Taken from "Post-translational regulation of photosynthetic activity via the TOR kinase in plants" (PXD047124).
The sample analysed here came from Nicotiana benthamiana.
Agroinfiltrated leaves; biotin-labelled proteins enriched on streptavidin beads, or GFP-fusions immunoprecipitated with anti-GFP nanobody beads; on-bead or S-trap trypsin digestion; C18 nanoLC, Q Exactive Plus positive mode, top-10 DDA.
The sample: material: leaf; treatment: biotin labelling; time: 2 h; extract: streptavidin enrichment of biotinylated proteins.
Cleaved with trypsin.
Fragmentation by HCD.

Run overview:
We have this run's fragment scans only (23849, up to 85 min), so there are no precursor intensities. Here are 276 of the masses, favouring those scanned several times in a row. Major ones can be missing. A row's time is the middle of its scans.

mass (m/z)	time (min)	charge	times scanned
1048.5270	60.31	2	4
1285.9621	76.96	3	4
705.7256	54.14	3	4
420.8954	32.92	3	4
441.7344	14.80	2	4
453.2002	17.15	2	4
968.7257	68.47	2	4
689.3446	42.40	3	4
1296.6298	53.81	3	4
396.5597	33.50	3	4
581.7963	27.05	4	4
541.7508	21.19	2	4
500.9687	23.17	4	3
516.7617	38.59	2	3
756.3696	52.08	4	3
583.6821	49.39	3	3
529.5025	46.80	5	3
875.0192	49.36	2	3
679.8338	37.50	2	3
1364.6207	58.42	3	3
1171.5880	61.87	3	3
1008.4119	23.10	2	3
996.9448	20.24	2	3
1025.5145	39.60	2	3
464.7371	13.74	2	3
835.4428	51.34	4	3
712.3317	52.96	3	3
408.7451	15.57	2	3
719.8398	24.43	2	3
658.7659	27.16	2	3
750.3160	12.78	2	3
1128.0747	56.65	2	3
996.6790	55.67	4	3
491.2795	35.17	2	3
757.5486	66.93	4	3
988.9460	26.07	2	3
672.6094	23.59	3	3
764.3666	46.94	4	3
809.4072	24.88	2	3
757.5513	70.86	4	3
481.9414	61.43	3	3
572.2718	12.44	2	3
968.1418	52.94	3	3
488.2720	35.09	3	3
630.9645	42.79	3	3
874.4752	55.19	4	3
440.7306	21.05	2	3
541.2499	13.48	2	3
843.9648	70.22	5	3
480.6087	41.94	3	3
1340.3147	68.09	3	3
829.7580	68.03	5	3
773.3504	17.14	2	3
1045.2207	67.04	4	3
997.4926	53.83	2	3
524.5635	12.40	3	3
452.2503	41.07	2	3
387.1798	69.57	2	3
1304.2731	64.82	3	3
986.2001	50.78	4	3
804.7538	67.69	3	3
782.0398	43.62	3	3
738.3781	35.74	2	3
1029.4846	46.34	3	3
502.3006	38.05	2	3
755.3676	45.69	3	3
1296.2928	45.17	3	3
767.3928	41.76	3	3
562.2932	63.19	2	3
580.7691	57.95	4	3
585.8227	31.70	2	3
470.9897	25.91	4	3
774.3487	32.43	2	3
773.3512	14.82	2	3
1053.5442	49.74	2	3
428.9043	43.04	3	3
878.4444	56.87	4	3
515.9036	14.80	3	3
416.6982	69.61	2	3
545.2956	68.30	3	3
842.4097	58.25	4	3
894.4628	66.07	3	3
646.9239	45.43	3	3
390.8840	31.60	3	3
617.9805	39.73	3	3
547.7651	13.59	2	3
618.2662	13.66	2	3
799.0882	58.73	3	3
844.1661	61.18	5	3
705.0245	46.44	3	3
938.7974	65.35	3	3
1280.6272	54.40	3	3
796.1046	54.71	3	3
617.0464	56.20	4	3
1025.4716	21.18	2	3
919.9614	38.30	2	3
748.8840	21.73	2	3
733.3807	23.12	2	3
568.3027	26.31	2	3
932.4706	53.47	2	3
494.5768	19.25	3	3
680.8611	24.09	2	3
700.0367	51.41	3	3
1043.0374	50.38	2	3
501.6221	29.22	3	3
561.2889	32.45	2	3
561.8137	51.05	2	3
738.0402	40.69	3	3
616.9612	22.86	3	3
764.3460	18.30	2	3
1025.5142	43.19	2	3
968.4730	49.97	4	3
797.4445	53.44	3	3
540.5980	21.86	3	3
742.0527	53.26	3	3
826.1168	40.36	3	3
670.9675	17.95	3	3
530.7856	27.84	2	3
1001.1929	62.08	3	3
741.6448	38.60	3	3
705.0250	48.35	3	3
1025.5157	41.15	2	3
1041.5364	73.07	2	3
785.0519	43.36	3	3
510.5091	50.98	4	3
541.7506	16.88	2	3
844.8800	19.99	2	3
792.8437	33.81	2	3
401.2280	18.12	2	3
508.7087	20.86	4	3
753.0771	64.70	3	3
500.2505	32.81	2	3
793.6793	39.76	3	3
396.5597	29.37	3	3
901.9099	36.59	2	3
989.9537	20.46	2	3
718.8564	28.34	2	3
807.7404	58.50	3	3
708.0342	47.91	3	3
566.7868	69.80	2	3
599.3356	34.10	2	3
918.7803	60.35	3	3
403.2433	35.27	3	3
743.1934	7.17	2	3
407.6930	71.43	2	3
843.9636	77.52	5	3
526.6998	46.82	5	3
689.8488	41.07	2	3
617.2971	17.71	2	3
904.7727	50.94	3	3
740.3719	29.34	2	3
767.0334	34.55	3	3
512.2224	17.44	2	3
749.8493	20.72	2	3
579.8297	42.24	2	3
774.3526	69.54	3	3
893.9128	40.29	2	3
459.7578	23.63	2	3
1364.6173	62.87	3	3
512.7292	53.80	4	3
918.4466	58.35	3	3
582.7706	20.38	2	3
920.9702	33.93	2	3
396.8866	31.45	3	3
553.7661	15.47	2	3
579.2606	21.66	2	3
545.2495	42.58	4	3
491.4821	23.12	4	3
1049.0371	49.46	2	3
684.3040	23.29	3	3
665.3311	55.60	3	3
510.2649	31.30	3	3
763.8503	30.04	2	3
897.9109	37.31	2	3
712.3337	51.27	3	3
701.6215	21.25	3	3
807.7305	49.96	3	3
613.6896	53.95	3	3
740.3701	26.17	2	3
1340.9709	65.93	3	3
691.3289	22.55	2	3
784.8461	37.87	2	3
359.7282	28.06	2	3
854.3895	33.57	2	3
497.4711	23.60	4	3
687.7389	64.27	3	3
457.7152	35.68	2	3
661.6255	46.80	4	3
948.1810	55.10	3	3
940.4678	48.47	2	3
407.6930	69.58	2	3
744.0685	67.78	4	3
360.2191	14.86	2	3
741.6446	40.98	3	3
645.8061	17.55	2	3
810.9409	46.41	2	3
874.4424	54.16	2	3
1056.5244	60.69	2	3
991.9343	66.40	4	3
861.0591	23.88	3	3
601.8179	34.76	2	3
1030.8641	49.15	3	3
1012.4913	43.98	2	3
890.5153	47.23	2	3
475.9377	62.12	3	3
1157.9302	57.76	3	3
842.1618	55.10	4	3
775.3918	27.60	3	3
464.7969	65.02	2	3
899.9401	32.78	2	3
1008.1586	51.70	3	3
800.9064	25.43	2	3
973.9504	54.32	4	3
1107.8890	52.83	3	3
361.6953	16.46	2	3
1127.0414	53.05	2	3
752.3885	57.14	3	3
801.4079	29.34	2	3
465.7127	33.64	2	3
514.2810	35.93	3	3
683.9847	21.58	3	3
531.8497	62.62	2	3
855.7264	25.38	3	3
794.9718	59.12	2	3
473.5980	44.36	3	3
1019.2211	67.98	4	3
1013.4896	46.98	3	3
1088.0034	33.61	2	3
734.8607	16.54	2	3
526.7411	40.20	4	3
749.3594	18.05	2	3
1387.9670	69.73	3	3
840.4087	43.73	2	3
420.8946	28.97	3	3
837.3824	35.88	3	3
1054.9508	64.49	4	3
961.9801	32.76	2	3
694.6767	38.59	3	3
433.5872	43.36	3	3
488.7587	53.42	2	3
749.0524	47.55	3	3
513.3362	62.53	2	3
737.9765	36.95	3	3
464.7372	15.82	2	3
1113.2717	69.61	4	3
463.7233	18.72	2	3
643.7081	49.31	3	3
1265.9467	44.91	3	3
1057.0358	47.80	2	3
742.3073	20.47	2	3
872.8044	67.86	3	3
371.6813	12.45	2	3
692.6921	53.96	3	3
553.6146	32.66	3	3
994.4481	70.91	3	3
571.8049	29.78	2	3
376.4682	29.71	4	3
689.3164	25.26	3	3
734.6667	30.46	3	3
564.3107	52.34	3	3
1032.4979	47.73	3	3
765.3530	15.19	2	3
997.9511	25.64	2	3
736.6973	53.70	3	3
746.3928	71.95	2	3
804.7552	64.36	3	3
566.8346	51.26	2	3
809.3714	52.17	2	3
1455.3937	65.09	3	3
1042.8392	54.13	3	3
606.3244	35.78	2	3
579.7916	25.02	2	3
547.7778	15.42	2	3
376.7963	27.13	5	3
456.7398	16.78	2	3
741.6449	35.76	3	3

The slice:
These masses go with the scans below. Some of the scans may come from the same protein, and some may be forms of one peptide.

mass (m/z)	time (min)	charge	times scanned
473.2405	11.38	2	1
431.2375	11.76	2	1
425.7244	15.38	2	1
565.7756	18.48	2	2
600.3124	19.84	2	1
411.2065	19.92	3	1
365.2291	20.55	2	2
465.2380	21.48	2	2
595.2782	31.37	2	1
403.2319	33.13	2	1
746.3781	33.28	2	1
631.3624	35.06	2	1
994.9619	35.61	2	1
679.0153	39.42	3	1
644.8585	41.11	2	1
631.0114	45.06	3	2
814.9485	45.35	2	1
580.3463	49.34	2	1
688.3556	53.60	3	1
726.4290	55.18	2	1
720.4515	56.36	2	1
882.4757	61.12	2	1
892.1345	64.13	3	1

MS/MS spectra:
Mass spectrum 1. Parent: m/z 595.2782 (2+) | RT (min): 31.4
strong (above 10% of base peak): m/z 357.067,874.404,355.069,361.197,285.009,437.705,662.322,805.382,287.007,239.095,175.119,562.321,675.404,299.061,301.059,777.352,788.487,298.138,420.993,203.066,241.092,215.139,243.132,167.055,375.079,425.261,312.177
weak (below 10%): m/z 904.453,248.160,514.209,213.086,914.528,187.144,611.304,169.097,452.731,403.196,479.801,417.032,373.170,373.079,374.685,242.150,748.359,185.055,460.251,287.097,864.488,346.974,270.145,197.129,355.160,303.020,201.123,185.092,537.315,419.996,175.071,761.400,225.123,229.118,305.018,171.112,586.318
First choice: DSLPDSVDWR - firm, 99%
From: Actinidain (LOC104225040, A0A1U7W4Z0, Nicotiana sylvestris)
Labelled peaks: y7 at 874.40, y2 at 361.20, y7^2 at 437.71, y5 at 662.32, y1 at 175.12, y6 at 777.35, b3-H2O at 298.14, b2 at 203.07, PDSVD internal at 514.21, b2-H2O at 185.06, a2 at 175.07

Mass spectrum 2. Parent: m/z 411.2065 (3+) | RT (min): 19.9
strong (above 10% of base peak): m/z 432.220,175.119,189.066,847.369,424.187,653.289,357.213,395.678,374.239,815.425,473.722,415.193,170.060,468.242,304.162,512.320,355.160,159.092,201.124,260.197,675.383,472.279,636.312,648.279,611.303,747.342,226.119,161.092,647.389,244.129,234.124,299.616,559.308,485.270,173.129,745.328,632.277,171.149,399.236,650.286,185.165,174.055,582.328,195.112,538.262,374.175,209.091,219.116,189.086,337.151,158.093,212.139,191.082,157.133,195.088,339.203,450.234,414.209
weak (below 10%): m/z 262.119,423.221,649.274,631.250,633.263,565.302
First choice: KDIQPW(+31.99)QER - good, 90%
From: Photosystem II CP43 reaction center protein (psbC, Q3C1I3, Nicotiana sylvestris)
Labelled peaks: y3 at 432.22, y1 at 175.12, b3 at 357.21, y3-NH3 at 415.19, b4-NH3 at 468.24, y2 at 304.16, W immonium at 159.09, y5 at 747.34, b2-H2O at 226.12, b2 at 244.13, b4 at 485.27, y4-H2O at 632.28, y4 at 650.29, b5 at 582.33, y5^2 at 374.18, y1-NH3 at 158.09, b3-H2O at 339.20, y3-H2O at 414.21, y4-NH3 at 633.26, b5-NH3 at 565.30

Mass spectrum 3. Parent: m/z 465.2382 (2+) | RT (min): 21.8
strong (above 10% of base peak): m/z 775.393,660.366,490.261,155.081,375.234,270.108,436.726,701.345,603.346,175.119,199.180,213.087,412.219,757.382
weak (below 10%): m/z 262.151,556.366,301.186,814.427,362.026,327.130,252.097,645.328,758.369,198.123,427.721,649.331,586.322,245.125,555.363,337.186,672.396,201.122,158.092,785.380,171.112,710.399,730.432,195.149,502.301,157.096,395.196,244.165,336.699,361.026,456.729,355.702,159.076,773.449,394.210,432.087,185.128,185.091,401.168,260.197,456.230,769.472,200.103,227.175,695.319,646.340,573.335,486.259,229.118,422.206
First choice: GPN(+0.98)GLDLSR - firm, 99%
From: Photosystem II CP43 reaction center protein (psbC, Q3C1I3, Nicotiana sylvestris)
Labelled peaks: y7 at 775.39, y6 at 660.37, y4 at 490.26, b2 at 155.08, y3 at 375.23, b3 at 270.11, y8^2 at 436.73, y5 at 603.35, y1 at 175.12, PN(+0.98) internal at 213.09, y7-H2O at 757.38, y2 at 262.15, b4 at 327.13, b3-H2O at 252.10, y7-NH3 at 758.37, y8-H2O^2 at 427.72, y5-NH3 at 586.32, y2-NH3 at 245.13, LS internal at 201.12, y1-NH3 at 158.09, GL internal at 171.11, parent-NH3^2 at 456.73, PN(+0.98)-CO internal at 185.09, N(+0.98)GLD internal at 401.17, parent-H2O^2 at 456.23, LD internal at 229.12, b5-H2O at 422.21

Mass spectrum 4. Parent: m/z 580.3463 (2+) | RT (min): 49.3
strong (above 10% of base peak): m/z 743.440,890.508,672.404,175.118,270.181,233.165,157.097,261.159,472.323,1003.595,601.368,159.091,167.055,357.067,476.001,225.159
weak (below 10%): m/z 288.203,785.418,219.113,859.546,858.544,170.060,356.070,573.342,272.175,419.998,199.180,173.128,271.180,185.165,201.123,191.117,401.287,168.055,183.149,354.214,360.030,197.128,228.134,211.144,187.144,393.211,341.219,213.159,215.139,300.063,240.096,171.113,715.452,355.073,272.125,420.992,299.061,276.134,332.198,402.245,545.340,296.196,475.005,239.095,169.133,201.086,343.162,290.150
First choice: GVLFAAEALLR - firm, 99%
From: Glutamate dehydrogenase (LOC104217259, A0A1U7VHC4, Nicotiana sylvestris)
Labelled peaks: y7 at 743.44, y8 at 890.51, y6 at 672.40, y1 at 175.12, b3 at 270.18, LF-CO internal at 233.17, b2 at 157.10, LF internal at 261.16, y4 at 472.32, y9 at 1003.60, y5 at 601.37, y2 at 288.20, FA internal at 219.11, y2-NH3 at 271.18, VL-CO internal at 185.17, FA-CO internal at 191.12, y3 at 401.29, VL internal at 213.16, AAE internal at 272.13, LFA internal at 332.20, AE internal at 201.09, AAEA internal at 343.16, FAA internal at 290.15

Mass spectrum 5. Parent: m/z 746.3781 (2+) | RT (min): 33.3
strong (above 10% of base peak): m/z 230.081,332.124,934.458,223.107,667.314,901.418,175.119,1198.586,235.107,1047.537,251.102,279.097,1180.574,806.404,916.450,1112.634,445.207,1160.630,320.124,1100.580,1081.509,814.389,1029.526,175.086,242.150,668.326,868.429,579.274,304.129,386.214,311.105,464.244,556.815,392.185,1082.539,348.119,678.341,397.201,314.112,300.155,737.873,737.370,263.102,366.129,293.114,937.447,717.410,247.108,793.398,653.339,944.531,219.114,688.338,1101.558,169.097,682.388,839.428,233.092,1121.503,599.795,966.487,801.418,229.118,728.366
First choice: YDIALDINTGGPSR - good, 90%
From: Fatty acyl-CoA reductase (LOC104220521, A0A1U7VP76, Nicotiana sylvestris)
Labelled peaks: b8-NH3 at 901.42, y1 at 175.12, a2 at 251.10, b2 at 279.10, y9 at 916.45, b4-H2O at 445.21, y11 at 1100.58, y10 at 1029.53, b3 at 392.19, y11-H2O at 1082.54, DIA internal at 300.16, parent-NH3^2 at 737.87, parent-H2O^2 at 737.37, y7 at 688.34, y8 at 801.42

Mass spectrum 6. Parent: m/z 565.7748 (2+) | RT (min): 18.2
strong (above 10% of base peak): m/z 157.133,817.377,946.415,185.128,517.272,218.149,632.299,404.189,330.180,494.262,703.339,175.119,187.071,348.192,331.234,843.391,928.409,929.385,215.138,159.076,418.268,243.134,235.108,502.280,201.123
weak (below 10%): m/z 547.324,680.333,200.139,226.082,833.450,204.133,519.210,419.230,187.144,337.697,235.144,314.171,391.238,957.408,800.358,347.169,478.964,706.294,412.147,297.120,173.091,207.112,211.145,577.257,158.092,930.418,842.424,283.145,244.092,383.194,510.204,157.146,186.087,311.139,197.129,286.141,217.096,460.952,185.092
First choice: ALENADLGGDR - firm, 99%
From: 3-oxoacyl-[acyl-carrier-protein] synthase I, chloroplastic (LOC104246986, A0A1U7YQU4, Nicotiana sylvestris)
Labelled peaks: a2 at 157.13, y8 at 817.38, y9 at 946.42, b2 at 185.13, y5 at 517.27, y6 at 632.30, y4 at 404.19, y7 at 703.34, y1 at 175.12, AD internal at 187.07, y9-H2O at 928.41, y9-NH3 at 929.39, LE-CO internal at 215.14, AD-CO internal at 159.08, LE internal at 243.13, EN-H2O internal at 226.08, b3 at 314.17, y8-NH3 at 800.36, y3 at 347.17, y1-NH3 at 158.09, EN internal at 244.09, NA internal at 186.09, DLG internal at 286.14

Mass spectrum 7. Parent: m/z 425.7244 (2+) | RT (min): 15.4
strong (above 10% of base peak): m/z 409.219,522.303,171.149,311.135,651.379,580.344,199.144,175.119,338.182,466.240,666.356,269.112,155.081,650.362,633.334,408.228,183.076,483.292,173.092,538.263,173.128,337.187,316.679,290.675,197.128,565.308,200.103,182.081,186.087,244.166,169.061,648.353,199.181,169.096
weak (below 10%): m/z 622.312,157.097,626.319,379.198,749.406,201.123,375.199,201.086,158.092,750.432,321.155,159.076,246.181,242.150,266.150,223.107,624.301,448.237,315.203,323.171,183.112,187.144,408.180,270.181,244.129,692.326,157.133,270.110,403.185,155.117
First choice: EAQLAYR - firm, 99%
From: Protein TIC110, chloroplastic (LOC104236906, A0A1U7XRZ6, Nicotiana sylvestris)
Labelled peaks: y3 at 409.22, y4 at 522.30, b3-H2O at 311.14, y1 at 175.12, y2 at 338.18, y5 at 650.36, y5-NH3 at 633.33, b2-H2O at 183.08, a2 at 173.09, b2 at 201.09, y1-NH3 at 158.09, y2-NH3 at 321.16
Probable second peptide in the scan: VVAPPAAPK, 2+, precursor 425.26. Ions: b2 at 199.14, y2 at 244.17, b3 at 270.18, y3 at 315.20, y5 at 483.29, y6 at 580.34, y7 at 651.38

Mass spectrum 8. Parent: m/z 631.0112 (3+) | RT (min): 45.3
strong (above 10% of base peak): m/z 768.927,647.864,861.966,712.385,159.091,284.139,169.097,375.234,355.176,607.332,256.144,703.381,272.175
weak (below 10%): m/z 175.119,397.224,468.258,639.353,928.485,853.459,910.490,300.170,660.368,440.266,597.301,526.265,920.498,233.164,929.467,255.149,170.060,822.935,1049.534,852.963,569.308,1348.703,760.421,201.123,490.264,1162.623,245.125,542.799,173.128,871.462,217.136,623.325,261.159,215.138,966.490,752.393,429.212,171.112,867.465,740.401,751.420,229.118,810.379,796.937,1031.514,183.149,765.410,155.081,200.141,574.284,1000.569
Relative to scan 3, the neutral mass is about 961.55 Da heavier. The peaks in common include scan 3's y1, y3, y4 and y6.
First choice: APWLEPLRGPNGLDLSR - firm, 99%
From: Photosystem II CP43 reaction center protein (psbC, Q3C1I3, Nicotiana sylvestris)
Labelled peaks: y14^2 at 768.93, y12^2 at 647.86, y15^2 at 861.97, y13^2 at 712.39, W immonium at 159.09, PW internal at 284.14, b2 at 169.10, y3 at 375.23, b3 at 355.18, b11-H2O^2 at 607.33, PW-CO internal at 256.14, y13-H2O^2 at 703.38, WL-CO internal at 272.18, y1 at 175.12, PWL internal at 397.22, b4 at 468.26, y12-NH3^2 at 639.35, y9 at 928.49, y8-H2O at 853.46, y16^2 at 910.49, WL internal at 300.17, y6 at 660.37, a4 at 440.27, b5 at 597.30, PWLE internal at 526.27, y15-H2O^2 at 852.96, a5 at 569.31, y14-NH3^2 at 760.42, LS internal at 201.12, y4 at 490.26, y2-NH3 at 245.13, y10^2 at 542.80, LS-CO internal at 173.13, y8 at 871.46, WLE internal at 429.21, GL internal at 171.11, LD internal at 229.12, GP internal at 155.08

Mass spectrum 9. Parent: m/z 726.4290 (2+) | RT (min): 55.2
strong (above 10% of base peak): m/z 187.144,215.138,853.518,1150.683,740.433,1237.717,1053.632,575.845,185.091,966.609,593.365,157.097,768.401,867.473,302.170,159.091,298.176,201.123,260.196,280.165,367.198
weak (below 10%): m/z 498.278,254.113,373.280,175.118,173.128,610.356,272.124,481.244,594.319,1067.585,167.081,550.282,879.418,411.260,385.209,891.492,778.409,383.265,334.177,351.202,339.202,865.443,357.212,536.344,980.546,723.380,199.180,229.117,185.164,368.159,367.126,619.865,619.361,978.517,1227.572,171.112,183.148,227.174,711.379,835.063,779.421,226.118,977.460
First choice: TLSPSIIFGYLLK - firm, 99%
From: Photosystem II CP43 reaction center protein (psbC, Q3C1I3, Nicotiana sylvestris)
Labelled peaks: a2 at 187.14, b2 at 215.14, y7 at 853.52, y10 at 1150.68, y6 at 740.43, y11 at 1237.72, y9 at 1053.63, y10^2 at 575.85, SP internal at 185.09, y8 at 966.61, y5 at 593.37, SP-CO internal at 157.10, b3 at 302.17, LSP internal at 298.18, LS internal at 201.12, y2 at 260.20, LSP-H2O internal at 280.17, SPS-H2O internal at 254.11, y3 at 373.28, LS-CO internal at 173.13, y11-H2O^2 at 610.36, SPS internal at 272.12, IFGY internal at 481.24, SP-H2O internal at 167.08, PSII internal at 411.26, LSPS internal at 385.21, GYL internal at 334.18, y4 at 536.34, II-CO internal at 199.18, FGY internal at 368.16, y11^2 M+1 at 619.87, y11^2 at 619.36, II internal at 227.17

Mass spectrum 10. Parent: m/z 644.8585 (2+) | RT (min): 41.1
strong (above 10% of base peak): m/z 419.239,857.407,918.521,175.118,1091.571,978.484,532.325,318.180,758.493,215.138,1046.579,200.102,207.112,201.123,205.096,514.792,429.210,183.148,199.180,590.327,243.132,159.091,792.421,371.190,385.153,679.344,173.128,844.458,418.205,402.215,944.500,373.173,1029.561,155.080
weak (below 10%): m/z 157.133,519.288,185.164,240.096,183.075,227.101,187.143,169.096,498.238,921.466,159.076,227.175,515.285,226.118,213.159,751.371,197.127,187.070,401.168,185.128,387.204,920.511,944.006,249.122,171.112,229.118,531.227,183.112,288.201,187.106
First choice: LEQC(+57.02)LLIPFR - firm, 99%
From: Glutamate dehydrogenase (LOC104217259, A0A1U7VHC4, Nicotiana sylvestris)
Labelled peaks: y3 at 419.24, y7 at 918.52, y1 at 175.12, y4 at 532.33, y6 at 758.49, a2 at 215.14, y8 at 1046.58, b2 at 243.13, b3 at 371.19, y3-NH3 at 402.22, y8-NH3 at 1029.56, y8-NH3^2 at 515.29, C(+57.02)LL internal at 387.20, b4 at 531.23
Probable second peptide in the scan: AQLGEIFELDR, 2+, precursor 645.84. Ions: b2 at 200.10, y5 at 679.34, y6 at 792.42, y7 at 921.47, y8 at 978.48, y9 at 1091.57

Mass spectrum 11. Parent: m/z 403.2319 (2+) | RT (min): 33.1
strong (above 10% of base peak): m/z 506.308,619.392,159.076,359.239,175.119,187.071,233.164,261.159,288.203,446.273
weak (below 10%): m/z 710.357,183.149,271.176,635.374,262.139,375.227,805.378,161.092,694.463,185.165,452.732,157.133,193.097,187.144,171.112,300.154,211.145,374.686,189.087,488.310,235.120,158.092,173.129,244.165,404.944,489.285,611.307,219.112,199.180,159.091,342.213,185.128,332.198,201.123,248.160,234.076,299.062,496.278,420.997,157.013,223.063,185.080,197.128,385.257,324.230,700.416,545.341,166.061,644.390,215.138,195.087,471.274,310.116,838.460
First choice: DALFALR - firm, 99%
From: Proteasome subunit alpha type (LOC104221769, A0A1U7WAE4, Nicotiana sylvestris)
Labelled peaks: y4 at 506.31, y5 at 619.39, a2 at 159.08, y3 at 359.24, y1 at 175.12, b2 at 187.07, LF-CO internal at 233.16, LF internal at 261.16, y2 at 288.20, y2-NH3 at 271.18, AL-CO internal at 157.13, b3 at 300.15, y1-NH3 at 158.09, y4-NH3 at 489.29, FA internal at 219.11, y3-NH3 at 342.21, AL internal at 185.13, ALF internal at 332.20

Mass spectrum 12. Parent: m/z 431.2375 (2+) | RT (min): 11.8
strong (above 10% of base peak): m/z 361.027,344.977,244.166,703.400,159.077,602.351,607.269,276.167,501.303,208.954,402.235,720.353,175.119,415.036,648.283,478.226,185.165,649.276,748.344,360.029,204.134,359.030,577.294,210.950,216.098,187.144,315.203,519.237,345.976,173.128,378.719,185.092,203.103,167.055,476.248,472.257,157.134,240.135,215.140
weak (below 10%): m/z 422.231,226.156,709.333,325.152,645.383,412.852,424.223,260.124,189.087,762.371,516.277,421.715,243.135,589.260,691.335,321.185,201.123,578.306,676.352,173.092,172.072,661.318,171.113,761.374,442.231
First choice: SATTVSAPK - firm, 99%
From: 3-oxoacyl-[acyl-carrier-protein] synthase I, chloroplastic (LOC104246986, A0A1U7YQU4, Nicotiana sylvestris)
Labelled peaks: y2 at 244.17, y7 at 703.40, b2 at 159.08, y6 at 602.35, y5 at 501.30, y4 at 402.24, y3 at 315.20, y8-H2O^2 at 378.72, parent-H2O^2 at 422.23, y2-H2O at 226.16, b3 at 260.12, b5-H2O at 442.23

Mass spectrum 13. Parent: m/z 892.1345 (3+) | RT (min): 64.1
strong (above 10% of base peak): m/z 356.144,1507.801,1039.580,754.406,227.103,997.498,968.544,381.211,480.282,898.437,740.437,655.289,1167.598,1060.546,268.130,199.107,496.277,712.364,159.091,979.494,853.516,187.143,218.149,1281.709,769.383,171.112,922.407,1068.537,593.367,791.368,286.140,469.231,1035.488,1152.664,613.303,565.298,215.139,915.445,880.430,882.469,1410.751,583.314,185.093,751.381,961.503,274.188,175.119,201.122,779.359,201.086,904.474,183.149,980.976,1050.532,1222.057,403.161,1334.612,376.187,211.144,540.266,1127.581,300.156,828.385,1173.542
First choice: AVPSTPLSWEVPEELADLFIVYAK - firm, 99%
From: Protein TIC110, chloroplastic (LOC104236906, A0A1U7XRZ6, Nicotiana sylvestris)
Labelled peaks: PEE internal at 356.14, y13 at 1507.80, y9 at 1039.58, y13^2 at 754.41, PE internal at 227.10, y8 at 968.54, y3 at 381.21, y4 at 480.28, y6 at 740.44, PEELAD internal at 655.29, b11 at 1167.60, PST-H2O internal at 268.13, TP internal at 199.11, PSTPL internal at 496.28, PLSWEV internal at 712.36, W immonium at 159.09, y7 at 853.52, y2 at 218.15, y11 at 1281.71, b2 at 171.11, b10 at 1068.54, y5 at 593.37, PST internal at 286.14, PEEL internal at 469.23, y10 at 1152.66, y12 at 1410.75, PS internal at 185.09, y16^2 at 961.50, y2-NH3 at 201.12, PL-CO internal at 183.15, b10-H2O at 1050.53, SWE internal at 403.16, DLF internal at 376.19, PL internal at 211.14, PEELA internal at 540.27, LAD internal at 300.16

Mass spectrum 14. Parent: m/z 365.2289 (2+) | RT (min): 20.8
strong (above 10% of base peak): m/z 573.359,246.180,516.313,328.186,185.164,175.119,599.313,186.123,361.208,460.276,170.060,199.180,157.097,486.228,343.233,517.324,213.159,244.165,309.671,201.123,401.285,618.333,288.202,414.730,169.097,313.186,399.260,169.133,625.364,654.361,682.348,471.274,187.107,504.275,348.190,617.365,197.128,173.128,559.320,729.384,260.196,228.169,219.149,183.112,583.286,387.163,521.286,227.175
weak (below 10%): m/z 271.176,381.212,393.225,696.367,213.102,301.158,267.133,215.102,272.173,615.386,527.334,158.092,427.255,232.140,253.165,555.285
First choice: GVLVDVK - tentative, 55%; anything else - tentative, 45%
From: Actinidain (LOC104225040, A0A1U7W4Z0, Nicotiana sylvestris), if the peptide is right
Labelled peaks: y5 at 573.36, y2 at 246.18, LVD internal at 328.19, y3 at 361.21, y4 at 460.28, b2 at 157.10, y2-H2O at 228.17, VLVD internal at 427.26

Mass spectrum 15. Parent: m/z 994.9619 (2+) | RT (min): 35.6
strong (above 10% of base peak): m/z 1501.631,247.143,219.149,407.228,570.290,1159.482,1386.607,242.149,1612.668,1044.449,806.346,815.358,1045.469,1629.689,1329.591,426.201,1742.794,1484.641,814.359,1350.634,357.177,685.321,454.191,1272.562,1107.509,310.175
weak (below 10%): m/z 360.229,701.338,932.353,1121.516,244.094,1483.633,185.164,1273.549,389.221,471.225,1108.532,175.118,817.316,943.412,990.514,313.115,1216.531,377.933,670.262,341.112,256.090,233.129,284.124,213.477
First choice: FVIQN(+0.98)GGIDTEEDYPYK - firm, 99%
From: Actinidain (LOC104225040, A0A1U7W4Z0, Nicotiana sylvestris)
Labelled peaks: y13 at 1501.63, b2 at 247.14, a2 at 219.15, y3 at 407.23, y4 at 570.29, y9 at 1159.48, y12 at 1386.61, IQ internal at 242.15, y14-NH3 at 1612.67, y8 at 1044.45, y14-H2O^2 at 806.35, y14^2 at 815.36, y14 at 1629.69, y11 at 1329.59, y15 at 1742.79, y13-H2O M+1 at 1484.64, y6 at 814.36, IQN(+0.98) internal at 357.18, y5 at 685.32, y10 at 1272.56, y2 at 310.18, b3 at 360.23, QN(+0.98) internal at 244.09, y13-H2O at 1483.63, y7 at 943.41

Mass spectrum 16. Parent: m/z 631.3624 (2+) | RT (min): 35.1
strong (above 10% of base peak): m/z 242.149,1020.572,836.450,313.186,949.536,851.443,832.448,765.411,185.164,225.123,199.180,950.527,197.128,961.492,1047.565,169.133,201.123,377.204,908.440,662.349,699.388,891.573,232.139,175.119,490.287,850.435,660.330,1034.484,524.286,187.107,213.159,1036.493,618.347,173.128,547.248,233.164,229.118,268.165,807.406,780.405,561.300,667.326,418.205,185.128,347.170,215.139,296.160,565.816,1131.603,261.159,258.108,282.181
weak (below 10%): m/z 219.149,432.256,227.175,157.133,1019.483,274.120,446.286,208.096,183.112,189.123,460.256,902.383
First choice: LQALAFQLTEK - firm, 99%
From: Eukaryotic translation initiation factor 3 subunit C-like (LOC107777604, A0AC58SYX3, Nicotiana tabacum)
Labelled peaks: b2 at 242.15, y9 at 1020.57, y7 at 836.45, b3 at 313.19, y8 at 949.54, y6 at 765.41, b2-NH3 at 225.12, y3 at 377.20, y4 at 490.29, y5 at 618.35, AFQ internal at 347.17, b3-NH3 at 296.16, y10-H2O^2 at 565.82, y10-NH3 at 1131.60, LAFQ internal at 460.26

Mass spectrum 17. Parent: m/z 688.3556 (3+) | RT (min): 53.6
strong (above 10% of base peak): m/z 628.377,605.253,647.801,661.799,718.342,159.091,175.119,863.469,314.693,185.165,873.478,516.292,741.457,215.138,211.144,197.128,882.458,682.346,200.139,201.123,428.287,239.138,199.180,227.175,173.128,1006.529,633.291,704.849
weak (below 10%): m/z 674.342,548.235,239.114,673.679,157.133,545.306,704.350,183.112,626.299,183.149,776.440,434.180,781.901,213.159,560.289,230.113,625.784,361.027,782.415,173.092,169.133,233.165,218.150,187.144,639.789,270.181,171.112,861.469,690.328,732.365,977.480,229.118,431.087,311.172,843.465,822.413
First choice: none found

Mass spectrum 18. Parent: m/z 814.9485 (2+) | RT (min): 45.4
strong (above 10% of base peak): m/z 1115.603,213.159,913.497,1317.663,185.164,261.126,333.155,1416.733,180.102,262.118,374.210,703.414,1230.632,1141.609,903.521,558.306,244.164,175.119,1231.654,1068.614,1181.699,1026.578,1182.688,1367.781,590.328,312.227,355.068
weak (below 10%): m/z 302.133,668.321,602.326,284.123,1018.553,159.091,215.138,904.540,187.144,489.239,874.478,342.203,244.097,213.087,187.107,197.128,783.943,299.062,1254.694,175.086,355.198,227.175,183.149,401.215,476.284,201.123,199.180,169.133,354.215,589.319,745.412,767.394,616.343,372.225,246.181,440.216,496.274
First choice: LVVSDPDSILNSLTR - firm, 99%
From: Eukaryotic translation initiation factor 2 subunit alpha-like (LOC104216694, A0A1U7VFH0, Nicotiana sylvestris)
Labelled peaks: y10 at 1115.60, b2 at 213.16, y12 at 1317.66, a2 at 185.16, y13 at 1416.73, y6 at 703.41, y11 at 1230.63, y8 at 903.52, y10^2 at 558.31, y1 at 175.12, y5 at 590.33, b3 at 312.23, VSD internal at 302.13, VSD-H2O internal at 284.12, y9 at 1018.55, LT internal at 215.14, LT-CO internal at 187.14, DP internal at 213.09, VS internal at 187.11, LT-H2O internal at 197.13, IL internal at 227.18, y4 at 476.28, SI internal at 201.12, IL-CO internal at 199.18, y3-NH3 at 372.23, b5-H2O at 496.27

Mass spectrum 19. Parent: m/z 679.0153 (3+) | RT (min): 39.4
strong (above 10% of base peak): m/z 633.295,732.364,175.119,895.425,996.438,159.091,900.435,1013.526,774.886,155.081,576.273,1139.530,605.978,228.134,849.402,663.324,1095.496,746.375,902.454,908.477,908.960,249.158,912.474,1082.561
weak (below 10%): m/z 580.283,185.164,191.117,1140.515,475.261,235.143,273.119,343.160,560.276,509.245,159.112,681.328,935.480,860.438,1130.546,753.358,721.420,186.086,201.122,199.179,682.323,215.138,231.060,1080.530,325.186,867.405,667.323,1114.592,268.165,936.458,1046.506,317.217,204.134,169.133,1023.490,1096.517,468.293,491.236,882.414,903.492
First choice: FAPGIGPVSLVGGEYDGDRK picked at isotope +1 - good, 90%
From: Protein TIC110, chloroplastic (LOC104236906, A0A1U7XRZ6, Nicotiana sylvestris)
Labelled peaks: y9 at 996.44, y15^2 at 774.89, y18^3 at 605.98, y10 at 1095.50, y14^2 at 746.38, y18^2 at 908.48, a2 at 191.12, y4 at 475.26, y19-NH3^2 at 935.48, y6 at 753.36

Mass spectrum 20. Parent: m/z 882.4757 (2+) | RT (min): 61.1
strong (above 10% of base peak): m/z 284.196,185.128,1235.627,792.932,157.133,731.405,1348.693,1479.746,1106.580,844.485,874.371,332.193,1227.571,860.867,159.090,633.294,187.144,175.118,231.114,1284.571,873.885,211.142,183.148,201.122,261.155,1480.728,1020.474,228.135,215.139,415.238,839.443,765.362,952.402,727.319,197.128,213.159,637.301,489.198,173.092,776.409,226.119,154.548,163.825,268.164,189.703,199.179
First choice: ALVMLEDFLSQALANK picked at isotope +1 - firm, 99%
From: Eukaryotic translation initiation factor 3 subunit C-like (LOC107777604, A0AC58SYX3, Nicotiana tabacum)
Labelled peaks: b3 at 284.20, b2 at 185.13, y11 at 1235.63, a2 at 157.13, y7 at 731.41, y12 at 1348.69, y13 at 1479.75, y10 at 1106.58, y8 at 844.49, y3 at 332.19, VM internal at 231.11, LS internal at 201.12, y2 at 261.16, b4 at 415.24, LV internal at 213.16, MLED internal at 489.20

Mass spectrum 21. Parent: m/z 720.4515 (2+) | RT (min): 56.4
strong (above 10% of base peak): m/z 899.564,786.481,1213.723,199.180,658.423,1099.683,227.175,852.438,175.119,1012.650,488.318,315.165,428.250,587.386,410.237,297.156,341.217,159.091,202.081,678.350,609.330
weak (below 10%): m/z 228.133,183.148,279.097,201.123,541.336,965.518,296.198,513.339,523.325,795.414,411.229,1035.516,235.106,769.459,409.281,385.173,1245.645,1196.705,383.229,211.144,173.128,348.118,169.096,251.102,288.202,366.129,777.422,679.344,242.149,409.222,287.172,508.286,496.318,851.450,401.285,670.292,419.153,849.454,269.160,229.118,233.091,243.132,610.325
First choice: LLNSLIQAVSLLR - firm, 99%
From: Protein TIC110, chloroplastic (LOC104236906, A0A1U7XRZ6, Nicotiana sylvestris)
Labelled peaks: y8 at 899.56, y7 at 786.48, y11 at 1213.72, a2 at 199.18, y6 at 658.42, y10 at 1099.68, b2 at 227.18, y1 at 175.12, y9 at 1012.65, y4 at 488.32, LNS internal at 315.17, b4 at 428.25, y5 at 587.39, b4-H2O at 410.24, LNS-H2O internal at 297.16, b3 at 341.22, NS internal at 202.08, LN internal at 228.13, SL internal at 201.12, b5 at 541.34, a5 at 513.34, b5-H2O at 523.33, y7-NH3 at 769.46, y11-NH3 at 1196.71, SL-CO internal at 173.13, y2 at 288.20, IQ internal at 242.15, y3 at 401.29

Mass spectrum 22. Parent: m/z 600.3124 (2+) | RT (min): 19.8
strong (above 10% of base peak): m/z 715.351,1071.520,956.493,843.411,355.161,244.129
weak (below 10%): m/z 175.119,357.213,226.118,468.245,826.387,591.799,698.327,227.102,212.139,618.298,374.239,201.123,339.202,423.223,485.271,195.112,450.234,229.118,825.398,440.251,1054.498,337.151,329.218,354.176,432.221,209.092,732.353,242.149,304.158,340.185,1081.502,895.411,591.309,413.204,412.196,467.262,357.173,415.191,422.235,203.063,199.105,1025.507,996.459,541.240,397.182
Compared with scan 2, this peptide measures about 31.99 Da lighter. Recurring here: that scan's b2, b3, b4, y1, y2 and y3. Moved by the same mass: scan 2's y4 to 618.30, y5 to 715.35.
First choice: KDIQPWQER - firm, 99%
From: Photosystem II CP43 reaction center protein (psbC, Q3C1I3, Nicotiana sylvestris)
Labelled peaks: y5 at 715.35, y8 at 1071.52, y7 at 956.49, y6 at 843.41, b2 at 244.13, y1 at 175.12, b3 at 357.21, b2-H2O at 226.12, b4-NH3 at 468.25, y6-NH3 at 826.39, parent-NH3^2 at 591.80, y5-NH3 at 698.33, b2-NH3 at 227.10, y4 at 618.30, DI-CO internal at 201.12, b3-H2O at 339.20, b4 at 485.27, DI internal at 229.12, y6-H2O at 825.40, y8-NH3 at 1054.50, a3 at 329.22, y3 at 432.22, IQ internal at 242.15, y2 at 304.16, b3-NH3 at 340.19, parent-H2O^2 at 591.31, y6-H2O^2 at 413.20, QPW internal at 412.20, b4-H2O at 467.26, DIQ internal at 357.17, y3-NH3 at 415.19, b8 at 1025.51, PWQE internal at 541.24

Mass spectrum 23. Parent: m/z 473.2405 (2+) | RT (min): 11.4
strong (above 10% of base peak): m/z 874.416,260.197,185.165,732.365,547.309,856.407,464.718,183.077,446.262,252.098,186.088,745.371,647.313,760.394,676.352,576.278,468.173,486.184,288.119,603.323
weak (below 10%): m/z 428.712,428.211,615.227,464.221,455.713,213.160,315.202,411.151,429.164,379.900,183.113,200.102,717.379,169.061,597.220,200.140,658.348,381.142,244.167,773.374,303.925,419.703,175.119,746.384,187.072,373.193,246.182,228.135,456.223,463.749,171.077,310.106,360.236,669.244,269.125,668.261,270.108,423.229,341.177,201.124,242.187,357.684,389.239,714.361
First choice: GQLAADQSR - good, 90%
From: Acyl-CoA-binding domain-containing protein 4 (LOC104238460, A0A1U7XJQ9, Nicotiana sylvestris)
Labelled peaks: b2 at 186.09, y6 at 647.31, y7 at 760.39, y5 at 576.28, b2-NH3 at 169.06, y1 at 175.12

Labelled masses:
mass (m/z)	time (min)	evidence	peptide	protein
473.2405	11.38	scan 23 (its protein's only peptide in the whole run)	GQLAADQSR	Acyl-CoA-binding domain-containing protein 4 (A0A1U7XJQ9) (rests on one peptide)
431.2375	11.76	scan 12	SATTVSAPK	3-oxoacyl-[acyl-carrier-protein] synthase I, chloroplastic (A0A1U7YQU4)
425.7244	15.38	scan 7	EAQLAYR	Protein TIC110, chloroplastic (A0A1U7XRZ6)
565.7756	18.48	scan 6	ALENADLGGDR	3-oxoacyl-[acyl-carrier-protein] synthase I, chloroplastic (A0A1U7YQU4)
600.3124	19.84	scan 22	KDIQPWQER	psbC
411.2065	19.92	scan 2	KDIQPW(+31.99)QER	psbC
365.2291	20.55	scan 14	GVLVDVK (uncertain)	Actinidain (A0A1U7W4Z0), if the peptide is right
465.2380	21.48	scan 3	GPN(+0.98)GLDLSR	psbC
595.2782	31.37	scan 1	DSLPDSVDWR	Actinidain (A0A1U7W4Z0)
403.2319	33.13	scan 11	DALFALR	Proteasome subunit alpha type (A0A1U7WAE4)
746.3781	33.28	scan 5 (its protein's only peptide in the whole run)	YDIALDINTGGPSR	Fatty acyl-CoA reductase (A0A1U7VP76) (rests on one peptide)
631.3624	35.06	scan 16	LQALAFQLTEK	Eukaryotic translation initiation factor 3 subunit C-like (A0AC58SYX3)
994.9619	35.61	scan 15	FVIQN(+0.98)GGIDTEEDYPYK	Actinidain (A0A1U7W4Z0)
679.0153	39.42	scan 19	FAPGIGPVSLVGGEYDGDRK picked at isotope +1	Protein TIC110, chloroplastic (A0A1U7XRZ6)
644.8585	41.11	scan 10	LEQC(+57.02)LLIPFR	Glutamate dehydrogenase (A0A1U7VHC4)
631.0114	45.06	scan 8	APWLEPLRGPNGLDLSR	psbC
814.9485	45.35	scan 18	LVVSDPDSILNSLTR	Eukaryotic translation initiation factor 2 subunit alpha-like (A0A1U7VFH0)
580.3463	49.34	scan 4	GVLFAAEALLR	Glutamate dehydrogenase (A0A1U7VHC4)
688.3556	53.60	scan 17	unlabelled	-
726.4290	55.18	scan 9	TLSPSIIFGYLLK	psbC
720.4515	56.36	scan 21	LLNSLIQAVSLLR	Protein TIC110, chloroplastic (A0A1U7XRZ6)
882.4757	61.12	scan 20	ALVMLEDFLSQALANK picked at isotope +1	Eukaryotic translation initiation factor 3 subunit C-like (A0AC58SYX3)
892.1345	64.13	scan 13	AVPSTPLSWEVPEELADLFIVYAK	Protein TIC110, chloroplastic (A0A1U7XRZ6)

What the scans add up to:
- Scans 1 and 15: 2 peptides of Actinidain (LOC104225040, A0A1U7W4Z0, Nicotiana sylvestris). These scans cover residues 143-152 and 219-235 of its 473 residues. Scan 14 may belong here too.
- Scans 2, 3, 8, 9 and 22: 4 peptides of Photosystem II CP43 reaction center protein (psbC, Q3C1I3, Nicotiana sylvestris). These scans cover residues 191-203, 351-367 and 370-378 of its 461 residues.
- Scans 4 and 10: 2 peptides of Glutamate dehydrogenase (LOC104217259, A0A1U7VHC4, Nicotiana sylvestris). These scans cover residues 24-33 and 188-198 of its 411 residues.
- Scans 6 and 12: 2 peptides of 3-oxoacyl-[acyl-carrier-protein] synthase I, chloroplastic (LOC104246986, A0A1U7YQU4, Nicotiana sylvestris). These scans cover residues 42-50 and 138-148 of its 469 residues.
- Scans 7, 13, 19 and 21: 4 peptides of Protein TIC110, chloroplastic (LOC104236906, A0A1U7XRZ6, Nicotiana sylvestris). These scans cover residues 196-202, 270-289, 783-795 and 815-838 of its 882 residues.
- Scans 16 and 20: 2 peptides of Eukaryotic translation initiation factor 3 subunit C-like (LOC107777604, A0AC58SYX3, Nicotiana tabacum). These scans cover residues 119-134 and 796-806 of its 925 residues.